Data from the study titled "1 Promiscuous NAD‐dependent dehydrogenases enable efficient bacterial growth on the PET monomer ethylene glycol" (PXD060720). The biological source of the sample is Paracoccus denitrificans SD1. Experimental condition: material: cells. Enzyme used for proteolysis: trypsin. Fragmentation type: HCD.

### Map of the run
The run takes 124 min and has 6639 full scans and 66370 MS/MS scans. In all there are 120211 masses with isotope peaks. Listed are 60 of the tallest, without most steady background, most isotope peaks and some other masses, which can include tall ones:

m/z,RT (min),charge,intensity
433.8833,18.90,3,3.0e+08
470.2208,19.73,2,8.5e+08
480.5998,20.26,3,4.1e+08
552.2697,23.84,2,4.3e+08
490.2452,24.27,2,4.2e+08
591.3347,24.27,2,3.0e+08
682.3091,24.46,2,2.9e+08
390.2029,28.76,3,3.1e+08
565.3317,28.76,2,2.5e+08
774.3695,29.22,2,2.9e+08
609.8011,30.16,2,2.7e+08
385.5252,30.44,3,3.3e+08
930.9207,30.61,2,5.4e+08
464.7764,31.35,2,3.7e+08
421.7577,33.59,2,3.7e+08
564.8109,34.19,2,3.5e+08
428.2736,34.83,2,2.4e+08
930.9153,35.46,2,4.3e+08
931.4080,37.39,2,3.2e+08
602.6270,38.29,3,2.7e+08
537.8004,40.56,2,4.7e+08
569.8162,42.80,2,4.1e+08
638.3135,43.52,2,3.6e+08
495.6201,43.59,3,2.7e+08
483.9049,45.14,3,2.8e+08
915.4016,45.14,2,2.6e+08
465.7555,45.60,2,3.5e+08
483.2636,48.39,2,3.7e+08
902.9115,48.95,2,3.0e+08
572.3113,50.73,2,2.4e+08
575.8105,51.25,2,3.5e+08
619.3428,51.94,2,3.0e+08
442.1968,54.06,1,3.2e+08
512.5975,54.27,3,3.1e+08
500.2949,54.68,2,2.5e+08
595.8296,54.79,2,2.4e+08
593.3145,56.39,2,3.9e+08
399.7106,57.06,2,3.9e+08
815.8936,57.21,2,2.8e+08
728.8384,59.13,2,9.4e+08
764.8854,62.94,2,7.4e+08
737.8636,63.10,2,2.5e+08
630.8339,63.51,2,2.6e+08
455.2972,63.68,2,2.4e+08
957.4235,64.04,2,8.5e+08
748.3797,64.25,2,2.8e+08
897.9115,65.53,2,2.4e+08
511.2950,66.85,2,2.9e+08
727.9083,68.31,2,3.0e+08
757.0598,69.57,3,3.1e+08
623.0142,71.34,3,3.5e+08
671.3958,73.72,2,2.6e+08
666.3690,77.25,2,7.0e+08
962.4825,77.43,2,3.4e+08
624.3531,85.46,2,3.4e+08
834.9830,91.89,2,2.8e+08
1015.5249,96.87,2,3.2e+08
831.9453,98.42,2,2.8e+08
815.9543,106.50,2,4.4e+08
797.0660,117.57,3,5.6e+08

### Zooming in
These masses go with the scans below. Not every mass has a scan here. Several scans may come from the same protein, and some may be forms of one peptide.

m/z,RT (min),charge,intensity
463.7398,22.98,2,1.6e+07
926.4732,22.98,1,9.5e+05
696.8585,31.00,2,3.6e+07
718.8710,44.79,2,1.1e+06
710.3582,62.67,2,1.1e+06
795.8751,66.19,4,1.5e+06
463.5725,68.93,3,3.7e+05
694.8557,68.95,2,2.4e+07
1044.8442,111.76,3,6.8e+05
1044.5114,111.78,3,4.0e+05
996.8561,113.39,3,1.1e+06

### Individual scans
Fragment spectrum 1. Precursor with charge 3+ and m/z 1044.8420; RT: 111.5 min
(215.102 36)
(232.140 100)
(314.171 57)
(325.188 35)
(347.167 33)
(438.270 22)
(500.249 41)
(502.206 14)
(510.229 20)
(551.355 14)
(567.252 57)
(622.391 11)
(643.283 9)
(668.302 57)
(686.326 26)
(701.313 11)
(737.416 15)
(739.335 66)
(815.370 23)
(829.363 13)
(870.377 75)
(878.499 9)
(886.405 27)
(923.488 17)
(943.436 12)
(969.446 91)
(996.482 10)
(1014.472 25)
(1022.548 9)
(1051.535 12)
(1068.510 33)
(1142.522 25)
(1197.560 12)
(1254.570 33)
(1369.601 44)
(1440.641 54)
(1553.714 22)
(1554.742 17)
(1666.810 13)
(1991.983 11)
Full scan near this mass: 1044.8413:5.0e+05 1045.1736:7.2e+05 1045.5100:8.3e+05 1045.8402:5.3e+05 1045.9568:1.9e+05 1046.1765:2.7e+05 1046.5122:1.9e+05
Best candidate: DVVWWEAGAQPVQLLADGEVVMATGYN(+0.98)GR
Match probability: 99%
Annotated peaks: b2+ = 215.102, y2+ = 232.140, b3+ = 314.171, internal-QPV = 325.188, y3+ = 347.167, internal-PVQL = 438.270, b4+ = 500.249, internal-WWE = 502.206, y4+ = 510.229, internal-PVQLL = 551.355, y5+ = 567.252, internal-PVQLLA = 622.391, y6+ = 668.302, b5+ = 686.326, y7+ = 739.335, b6+ = 815.370, y8+ = 870.377, b7+ = 886.405, b8+ = 943.436, y9+ = 969.446, b9+ = 1014.472, y10+ = 1068.510, b10+ = 1142.522, y11+ = 1197.560, y12+ = 1254.570, y13+ = 1369.601, y14+ = 1440.641, y15+ = 1553.714, y16+ = 1666.810

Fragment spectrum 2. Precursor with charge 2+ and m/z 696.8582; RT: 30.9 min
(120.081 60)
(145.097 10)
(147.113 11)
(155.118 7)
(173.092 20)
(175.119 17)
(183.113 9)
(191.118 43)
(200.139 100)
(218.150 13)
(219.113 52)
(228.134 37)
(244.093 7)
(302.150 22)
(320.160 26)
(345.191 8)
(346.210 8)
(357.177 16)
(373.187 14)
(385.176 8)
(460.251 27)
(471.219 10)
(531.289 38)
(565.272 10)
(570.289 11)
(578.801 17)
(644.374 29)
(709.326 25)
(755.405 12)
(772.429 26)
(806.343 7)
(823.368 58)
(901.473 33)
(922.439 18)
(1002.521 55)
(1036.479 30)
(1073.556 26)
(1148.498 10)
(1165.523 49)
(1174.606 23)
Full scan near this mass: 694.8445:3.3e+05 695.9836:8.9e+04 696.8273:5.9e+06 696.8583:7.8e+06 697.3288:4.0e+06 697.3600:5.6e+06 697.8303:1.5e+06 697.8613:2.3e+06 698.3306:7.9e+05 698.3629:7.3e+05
Best candidate: FATATEQLANQAK
Match probability: 99%
Annotated peaks: F immonium = 120.081, internal-AT-CO = 145.097, y1+ = 147.113, internal-AT = 173.092, a2+ = 191.118, y2-H2O+ = 200.139, y2+ = 218.150, b2+ = 219.113, b3-H2O+ = 302.150, b3+ = 320.160, y3+ = 346.210, b4-H2O+ = 373.187, y4+ = 460.251, y5+ = 531.289, y11-H2O++ = 578.801, y6+ = 644.374, y7-NH3+ = 755.405, y7+ = 772.429, y8+ = 901.473, y9+ = 1002.521, y10+ = 1073.556, y11+ = 1174.606
Likely also present: NIENVNGSGFADR, 2+, precursor 696.83. Ions: y1+ = 175.119, b2+ = 228.134, b3+ = 357.177, b4+ = 471.219, y5+ = 565.272, b5+ = 570.289, y7+ = 709.326, y8+ = 823.368, y9+ = 922.439, y10+ = 1036.479, y11+ = 1165.523

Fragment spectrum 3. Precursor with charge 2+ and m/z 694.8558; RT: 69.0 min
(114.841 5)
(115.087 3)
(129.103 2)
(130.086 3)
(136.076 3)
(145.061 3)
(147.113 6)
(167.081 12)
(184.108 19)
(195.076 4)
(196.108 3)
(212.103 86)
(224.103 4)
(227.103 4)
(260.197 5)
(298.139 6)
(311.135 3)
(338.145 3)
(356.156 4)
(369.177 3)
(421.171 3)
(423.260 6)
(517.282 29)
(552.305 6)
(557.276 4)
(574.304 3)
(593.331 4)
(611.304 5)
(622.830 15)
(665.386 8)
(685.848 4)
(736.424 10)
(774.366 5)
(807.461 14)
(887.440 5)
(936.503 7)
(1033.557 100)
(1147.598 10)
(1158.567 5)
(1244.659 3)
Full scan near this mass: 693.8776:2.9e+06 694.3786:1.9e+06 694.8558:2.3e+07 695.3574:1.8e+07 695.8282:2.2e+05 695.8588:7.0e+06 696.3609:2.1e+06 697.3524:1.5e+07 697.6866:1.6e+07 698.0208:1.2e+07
Best candidate: GSPNPEAALEYLK
Match probability: 99%
Annotated peaks: y1-H2O+ = 129.103, y1-NH3+ = 130.086, Y immonium = 136.076, b2+ = 145.061, y1+ = 147.113, internal-PN-CO = 184.108, internal-PN = 212.103, b3-H2O+ = 224.103, internal-PE = 227.103, y2+ = 260.197, internal-PEA = 298.139, b4-H2O+ = 338.145, b4+ = 356.156, internal-PEAA = 369.177, y3+ = 423.260, y9++ = 517.282, y4+ = 552.305, y10++ = 574.304, internal-PEAALE = 611.304, y11++ = 622.830, y5+ = 665.386, p-H2O++ = 685.848, y6+ = 736.424, y7+ = 807.461, y8+ = 936.503, y9+ = 1033.557, y10+ = 1147.598, y11+ = 1244.659

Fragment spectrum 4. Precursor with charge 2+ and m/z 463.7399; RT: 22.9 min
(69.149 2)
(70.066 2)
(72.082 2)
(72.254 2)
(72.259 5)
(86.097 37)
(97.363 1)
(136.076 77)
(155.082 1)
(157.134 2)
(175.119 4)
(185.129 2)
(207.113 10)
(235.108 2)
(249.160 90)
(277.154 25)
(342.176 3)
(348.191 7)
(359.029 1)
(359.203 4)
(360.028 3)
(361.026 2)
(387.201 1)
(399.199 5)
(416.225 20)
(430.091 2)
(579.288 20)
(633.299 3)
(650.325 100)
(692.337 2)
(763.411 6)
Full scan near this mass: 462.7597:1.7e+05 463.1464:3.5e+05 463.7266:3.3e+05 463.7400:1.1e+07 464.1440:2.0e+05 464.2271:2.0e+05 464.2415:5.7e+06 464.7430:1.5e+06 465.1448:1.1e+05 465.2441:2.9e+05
Best candidate: YIAYGPSR
Match probability: 99%
Annotated peaks: P immonium = 70.066, L/I immonium = 86.097, Y immonium = 136.076, internal-GP = 155.082, internal-IA-CO = 157.134, y1+ = 175.119, internal-IA = 185.129, internal-AY-CO = 207.113, internal-AY = 235.108, a2+ = 249.160, b2+ = 277.154, y3-NH3+ = 342.176, b3+ = 348.191, y3+ = 359.203, y4-NH3+ = 399.199, y4+ = 416.225, y5+ = 579.288, y6-NH3+ = 633.299, y6+ = 650.325, y7+ = 763.411

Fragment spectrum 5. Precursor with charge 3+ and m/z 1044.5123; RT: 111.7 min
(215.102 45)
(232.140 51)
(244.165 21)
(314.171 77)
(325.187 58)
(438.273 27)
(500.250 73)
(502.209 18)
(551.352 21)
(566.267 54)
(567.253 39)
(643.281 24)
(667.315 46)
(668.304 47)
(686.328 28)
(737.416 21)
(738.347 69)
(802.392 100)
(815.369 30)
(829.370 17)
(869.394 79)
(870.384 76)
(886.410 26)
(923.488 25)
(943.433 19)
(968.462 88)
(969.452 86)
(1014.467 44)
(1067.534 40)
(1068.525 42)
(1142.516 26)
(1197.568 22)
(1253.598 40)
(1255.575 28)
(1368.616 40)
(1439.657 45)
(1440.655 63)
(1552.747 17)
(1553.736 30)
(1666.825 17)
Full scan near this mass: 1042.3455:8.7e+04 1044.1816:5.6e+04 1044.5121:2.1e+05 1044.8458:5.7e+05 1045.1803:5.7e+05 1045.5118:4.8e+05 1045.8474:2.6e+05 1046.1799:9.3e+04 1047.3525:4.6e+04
Relative to scan 1, the neutral mass is about 0.99 Da lighter. Recurring here: that scan's b4+, b5+, b6+, b7+, b8+, b9+, b10+ and y2+. Moved by the same mass: scan 1's y5+ to 566.267, y6+ to 667.315, y7+ to 738.347, y8+ to 869.394, y9+ to 968.462.
Best candidate: DVVWWEAGAQPVQLLADGEVVMATGYNGR
Match probability: 99%
Annotated peaks: b2+ = 215.102, y2+ = 232.140, b3+ = 314.171, internal-QPV = 325.187, internal-PVQL = 438.273, b4+ = 500.250, internal-WWE = 502.209, internal-PVQLL = 551.352, y5+ = 566.267, y6+ = 667.315, b5+ = 686.328, y7+ = 738.347, b6+ = 815.369, y8+ = 869.394, b7+ = 886.410, b8+ = 943.433, y9+ = 968.462, b9+ = 1014.467, y10+ = 1067.534, b10+ = 1142.516, y12+ = 1253.598, y13+ = 1368.616, y14+ = 1439.657, y14+ isotope = 1440.655, y15+ = 1552.747

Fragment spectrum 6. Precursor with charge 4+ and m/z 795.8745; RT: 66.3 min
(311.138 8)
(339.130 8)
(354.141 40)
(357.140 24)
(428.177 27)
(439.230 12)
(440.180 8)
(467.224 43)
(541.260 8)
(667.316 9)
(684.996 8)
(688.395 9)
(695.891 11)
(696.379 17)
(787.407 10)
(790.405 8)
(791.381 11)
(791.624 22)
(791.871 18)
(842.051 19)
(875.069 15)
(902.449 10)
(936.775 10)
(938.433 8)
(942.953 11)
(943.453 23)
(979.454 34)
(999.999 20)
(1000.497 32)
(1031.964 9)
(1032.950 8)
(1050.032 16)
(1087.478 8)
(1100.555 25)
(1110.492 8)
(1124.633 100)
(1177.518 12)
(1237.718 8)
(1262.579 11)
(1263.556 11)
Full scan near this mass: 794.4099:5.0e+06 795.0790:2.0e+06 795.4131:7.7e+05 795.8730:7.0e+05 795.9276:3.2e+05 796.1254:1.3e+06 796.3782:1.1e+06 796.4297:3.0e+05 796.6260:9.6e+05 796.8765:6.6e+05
Best candidate: QSSAALVGLYQDGKTEMGPHMPTNPEYMK
Match probability: 90%
Annotated peaks: b4-NH3+ = 357.140, b5-NH3+ = 428.177, b6-NH3+ = 541.260, y5+ = 667.316, b8-H2O+ = 696.379, p-H2O++++ = 791.381, p-NH3++++ = 791.624, p-NH3++++ isotope = 791.871, y22+++ = 842.051, y23+++ = 875.069, y8+ = 979.454, y18++ = 1031.964, y19-NH3++ = 1087.478, b11-H2O+ = 1100.555, y9+ = 1110.492, y20++ = 1177.518, y22++ = 1262.579

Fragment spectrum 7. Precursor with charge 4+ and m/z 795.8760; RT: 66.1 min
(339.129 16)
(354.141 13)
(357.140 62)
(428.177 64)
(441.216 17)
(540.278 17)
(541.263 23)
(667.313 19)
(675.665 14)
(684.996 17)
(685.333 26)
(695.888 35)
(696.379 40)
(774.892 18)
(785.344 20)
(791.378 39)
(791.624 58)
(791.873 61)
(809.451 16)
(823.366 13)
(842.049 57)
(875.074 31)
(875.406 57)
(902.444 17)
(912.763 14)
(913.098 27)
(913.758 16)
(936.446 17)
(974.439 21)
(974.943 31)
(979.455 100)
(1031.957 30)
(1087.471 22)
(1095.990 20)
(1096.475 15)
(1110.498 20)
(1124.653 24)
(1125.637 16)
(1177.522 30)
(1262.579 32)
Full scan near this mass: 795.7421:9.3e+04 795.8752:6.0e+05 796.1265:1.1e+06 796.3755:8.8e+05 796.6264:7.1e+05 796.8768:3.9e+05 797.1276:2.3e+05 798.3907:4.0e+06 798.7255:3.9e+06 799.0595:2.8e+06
Same precursor as scan 6 and at about the same time. Shared peaks include scan 6's y5+, y8+, y9+, y18++, y20++, y22++, y22+++ and y23+++.
Best candidate: QSSAALVGLYQDGKTEMGPHMPTNPEYMK
Match probability: 90%
Annotated peaks: b4-NH3+ = 357.140, b5-NH3+ = 428.177, y3+ = 441.216, b6-H2O+ = 540.278, b6-NH3+ = 541.263, y5+ = 667.313, y20+++ = 785.344, p-H2O++++ = 791.378, p-NH3++++ = 791.624, p-NH3++++ isotope = 791.873, b9-H2O+ = 809.451, y22+++ = 842.049, y23+++ = 875.074, y23+++ isotope = 875.406, y24+++ = 912.763, y24+++ isotope = 913.098, y25+++ = 936.446, y17++ = 974.439, y17++ isotope = 974.943, y8+ = 979.455, y18++ = 1031.957, y19-NH3++ = 1087.471, y19++ = 1095.990, y9+ = 1110.498, y20++ = 1177.522, y22++ = 1262.579

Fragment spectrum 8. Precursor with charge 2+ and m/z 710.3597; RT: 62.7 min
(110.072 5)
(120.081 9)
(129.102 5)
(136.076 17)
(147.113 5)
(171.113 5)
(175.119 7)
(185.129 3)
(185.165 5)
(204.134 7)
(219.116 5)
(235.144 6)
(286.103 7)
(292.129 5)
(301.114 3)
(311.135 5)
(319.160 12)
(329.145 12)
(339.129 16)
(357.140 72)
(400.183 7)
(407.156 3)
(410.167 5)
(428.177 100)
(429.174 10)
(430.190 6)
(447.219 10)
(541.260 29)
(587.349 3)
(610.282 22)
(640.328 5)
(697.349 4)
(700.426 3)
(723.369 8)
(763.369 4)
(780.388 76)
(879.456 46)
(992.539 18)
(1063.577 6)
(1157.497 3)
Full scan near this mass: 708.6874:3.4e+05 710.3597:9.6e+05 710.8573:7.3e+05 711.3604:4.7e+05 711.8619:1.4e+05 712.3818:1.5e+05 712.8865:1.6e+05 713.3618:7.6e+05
Best candidate: (-17.03)-QSSAALVGLYQDGK
Match probability: 99%
Annotated peaks: y1-H2O+ = 129.102, Y immonium = 136.076, y1+ = 147.113, internal-GL = 171.113, internal-AL = 185.129, y2+ = 204.134, b3+ = 286.103, internal-YQ = 292.129, internal-QDG = 301.114, y3+ = 319.160, a4+ = 329.145, b4-H2O+ = 339.129, b4+ = 357.140, a5+ = 400.183, internal-YQD = 407.156, b5-H2O+ = 410.167, b5+ = 428.177, y4-NH3+ = 430.190, y4+ = 447.219, b6+ = 541.260, y5+ = 610.282, b7+ = 640.328, b8+ = 697.349, y6+ = 723.369, y7+ = 780.388, y8+ = 879.456, y9+ = 992.539, y10+ = 1063.577

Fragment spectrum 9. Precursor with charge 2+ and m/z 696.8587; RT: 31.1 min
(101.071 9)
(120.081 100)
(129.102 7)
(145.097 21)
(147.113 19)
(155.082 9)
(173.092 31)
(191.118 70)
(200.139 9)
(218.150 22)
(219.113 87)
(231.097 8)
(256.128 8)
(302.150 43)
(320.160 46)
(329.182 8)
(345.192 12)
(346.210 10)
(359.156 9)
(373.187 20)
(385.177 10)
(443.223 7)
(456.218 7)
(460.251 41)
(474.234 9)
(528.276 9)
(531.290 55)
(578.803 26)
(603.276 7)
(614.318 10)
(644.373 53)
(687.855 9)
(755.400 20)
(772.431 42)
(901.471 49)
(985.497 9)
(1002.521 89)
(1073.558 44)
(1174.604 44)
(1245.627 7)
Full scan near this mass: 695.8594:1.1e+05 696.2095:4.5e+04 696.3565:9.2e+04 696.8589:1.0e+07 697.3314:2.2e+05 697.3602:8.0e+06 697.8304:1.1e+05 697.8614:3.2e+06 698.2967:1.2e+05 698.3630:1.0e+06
Same precursor as scan 2 and at about the same time. Recurring here: that scan's y4+, y5+, y6+, y7+, y8+, y9+, y10+ and y11+.
Best candidate: FATATEQLANQAK
Match probability: 99%
Annotated peaks: Q immonium = 101.071, F immonium = 120.081, y1-H2O+ = 129.102, internal-AT-CO = 145.097, y1+ = 147.113, internal-AT-H2O = 155.082, internal-AT = 173.092, a2+ = 191.118, y2-H2O+ = 200.139, y2+ = 218.150, b2+ = 219.113, internal-TE = 231.097, b3-H2O+ = 302.150, b3+ = 320.160, y3-NH3+ = 329.182, y3+ = 346.210, internal-TEQ = 359.156, b4-H2O+ = 373.187, y4-NH3+ = 443.223, y4+ = 460.251, b5-H2O+ = 474.234, y10-H2O++ = 528.276, y5+ = 531.290, y11-H2O++ = 578.803, b6-H2O+ = 603.276, y12-H2O++ = 614.318, y6+ = 644.373, p-H2O++ = 687.855, y7-NH3+ = 755.400, y7+ = 772.431, y8+ = 901.471, y9-NH3+ = 985.497, y9+ = 1002.521, y10+ = 1073.558, y11+ = 1174.604

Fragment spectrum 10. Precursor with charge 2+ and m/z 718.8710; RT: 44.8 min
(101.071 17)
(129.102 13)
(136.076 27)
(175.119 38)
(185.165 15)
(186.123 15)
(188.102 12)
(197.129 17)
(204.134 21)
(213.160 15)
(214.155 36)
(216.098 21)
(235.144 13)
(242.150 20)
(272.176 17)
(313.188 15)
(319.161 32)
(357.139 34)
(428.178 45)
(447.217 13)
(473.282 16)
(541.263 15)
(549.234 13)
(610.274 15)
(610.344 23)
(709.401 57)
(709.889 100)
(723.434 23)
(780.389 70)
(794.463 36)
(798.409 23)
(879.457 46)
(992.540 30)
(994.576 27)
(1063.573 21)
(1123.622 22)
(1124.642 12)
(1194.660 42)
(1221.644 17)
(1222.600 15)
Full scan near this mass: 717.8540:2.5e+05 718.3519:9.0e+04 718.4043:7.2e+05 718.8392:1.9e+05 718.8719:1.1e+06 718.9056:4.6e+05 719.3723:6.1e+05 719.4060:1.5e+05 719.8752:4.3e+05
Compared with scan 8, the neutral mass is about 17.02 Da heavier. The peaks in common include that scan's y2+, y3+, y4+, y7+, y8+, y9+ and y10+.
Best candidate: QSSAALVGLYQDGK
Match probability: 99%
Annotated peaks: a1+ = 101.071, y1-H2O+ = 129.102, Y immonium = 136.076, internal-LV-CO = 185.165, y2-H2O+ = 186.123, a2+ = 188.102, y2+ = 204.134, internal-LV = 213.160, b2+ = 216.098, y3+ = 319.161, b4-NH3+ = 357.139, b5-NH3+ = 428.178, y4+ = 447.217, b6-NH3+ = 541.263, y7+ = 780.389, y8+ = 879.457, y9+ = 992.540, y10+ = 1063.573, y12+ = 1221.644

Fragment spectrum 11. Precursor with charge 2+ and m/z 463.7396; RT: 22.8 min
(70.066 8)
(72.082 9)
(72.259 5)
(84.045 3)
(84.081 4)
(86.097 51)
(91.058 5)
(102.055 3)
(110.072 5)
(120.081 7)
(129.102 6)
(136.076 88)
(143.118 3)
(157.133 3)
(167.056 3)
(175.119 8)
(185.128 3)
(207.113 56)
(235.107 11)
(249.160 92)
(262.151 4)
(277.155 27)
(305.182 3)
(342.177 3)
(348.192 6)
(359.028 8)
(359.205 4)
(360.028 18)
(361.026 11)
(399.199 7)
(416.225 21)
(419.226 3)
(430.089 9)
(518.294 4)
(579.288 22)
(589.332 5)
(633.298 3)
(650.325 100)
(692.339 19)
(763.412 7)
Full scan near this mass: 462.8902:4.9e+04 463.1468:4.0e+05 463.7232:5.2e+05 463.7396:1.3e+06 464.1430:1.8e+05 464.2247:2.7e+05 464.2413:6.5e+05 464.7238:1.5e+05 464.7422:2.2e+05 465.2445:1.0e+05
Same precursor as scan 4 and at about the same time. Shared peaks include scan 4's b2+, b3+, y1+, y3+, y4+, y5+, y6+ and y7+.
Best candidate: YIAYGPSR
Match probability: 99%
Annotated peaks: P immonium = 70.066, L/I immonium = 86.097, Y immonium = 136.076, internal-IA-CO = 157.133, y1+ = 175.119, internal-IA = 185.128, internal-AY-CO = 207.113, internal-AY = 235.107, a2+ = 249.160, y2+ = 262.151, b2+ = 277.155, y3-NH3+ = 342.177, b3+ = 348.192, y3+ = 359.205, y4-NH3+ = 399.199, y4+ = 416.225, y5+ = 579.288, y6-NH3+ = 633.298, y6+ = 650.325, y7+ = 763.412

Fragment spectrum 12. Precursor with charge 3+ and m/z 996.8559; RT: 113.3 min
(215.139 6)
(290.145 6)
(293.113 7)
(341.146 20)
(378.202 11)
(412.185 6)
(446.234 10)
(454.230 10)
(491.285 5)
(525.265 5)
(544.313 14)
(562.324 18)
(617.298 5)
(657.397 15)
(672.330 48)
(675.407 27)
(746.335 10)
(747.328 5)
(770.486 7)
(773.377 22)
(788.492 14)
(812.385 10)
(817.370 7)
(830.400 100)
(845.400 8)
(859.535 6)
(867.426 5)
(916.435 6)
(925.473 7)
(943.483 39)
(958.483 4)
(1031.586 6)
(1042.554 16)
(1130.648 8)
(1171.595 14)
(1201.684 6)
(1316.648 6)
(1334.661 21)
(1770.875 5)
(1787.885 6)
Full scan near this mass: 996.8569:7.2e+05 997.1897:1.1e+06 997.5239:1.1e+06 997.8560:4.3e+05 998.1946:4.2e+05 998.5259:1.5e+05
Best candidate: TLYLALIADGVAPDQIYEVLGTPEGVDR
Match probability: 99%
Annotated peaks: b2+ = 215.139, y2+ = 290.145, internal-YE = 293.113, internal-PDQ = 341.146, b3+ = 378.202, internal-APDQ = 412.185, y4+ = 446.234, internal-PDQI = 454.230, b4+ = 491.285, b5-H2O+ = 544.313, b5+ = 562.324, b6-H2O+ = 657.397, y6+ = 672.330, b6+ = 675.407, internal-PDQIYE = 746.335, b7-H2O+ = 770.486, y7+ = 773.377, b7+ = 788.492, y8-H2O+ = 812.385, y8+ = 830.400, b8+ = 859.535, y9-H2O+ = 925.473, y9+ = 943.483, b10+ = 1031.586, y10+ = 1042.554, b11+ = 1130.648, y11+ = 1171.595, b12+ = 1201.684, y12-H2O+ = 1316.648, y12+ = 1334.661, y16+ = 1787.885

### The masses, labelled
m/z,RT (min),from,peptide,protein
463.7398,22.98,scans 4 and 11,YIAYGPSR,"Polyamine ABC trasnporter, periplasmic polyamine-binding protein (A1B3Z9)"
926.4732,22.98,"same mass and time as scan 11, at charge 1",YIAYGPSR,"Polyamine ABC trasnporter, periplasmic polyamine-binding protein (A1B3Z9)"
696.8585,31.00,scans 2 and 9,FATATEQLANQAK,"Polyamine ABC trasnporter, periplasmic polyamine-binding protein (A1B3Z9)"
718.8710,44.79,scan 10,QSSAALVGLYQDGK,"Polyamine ABC trasnporter, periplasmic polyamine-binding protein (A1B3Z9)"
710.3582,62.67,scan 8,(-17.03)-QSSAALVGLYQDGK,"Polyamine ABC trasnporter, periplasmic polyamine-binding protein (A1B3Z9)"
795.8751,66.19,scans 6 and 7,QSSAALVGLYQDGKTEMGPHMPTNPEYMK,"Polyamine ABC trasnporter, periplasmic polyamine-binding protein (A1B3Z9)"
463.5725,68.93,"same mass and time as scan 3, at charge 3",GSPNPEAALEYLK,"Polyamine ABC trasnporter, periplasmic polyamine-binding protein (A1B3Z9)"
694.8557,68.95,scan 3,GSPNPEAALEYLK,"Polyamine ABC trasnporter, periplasmic polyamine-binding protein (A1B3Z9)"
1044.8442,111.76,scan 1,DVVWWEAGAQPVQLLADGEVVMATGYN(+0.98)GR,"Polyamine ABC trasnporter, periplasmic polyamine-binding protein (A1B3Z9)"
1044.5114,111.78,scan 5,DVVWWEAGAQPVQLLADGEVVMATGYNGR,"Polyamine ABC trasnporter, periplasmic polyamine-binding protein (A1B3Z9)"
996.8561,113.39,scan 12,TLYLALIADGVAPDQIYEVLGTPEGVDR,"Polyamine ABC trasnporter, periplasmic polyamine-binding protein (A1B3Z9)"

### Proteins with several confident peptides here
- Scans 1, 2, 3, 4, 5, 6, 7, 8, 9, 10, 11 and 12: 7 peptides of Polyamine ABC trasnporter, periplasmic polyamine-binding protein (Pden_2151, A1B3Z9). These scans cover residues 173-200, 211-239 and 270-332 of its 359 residues.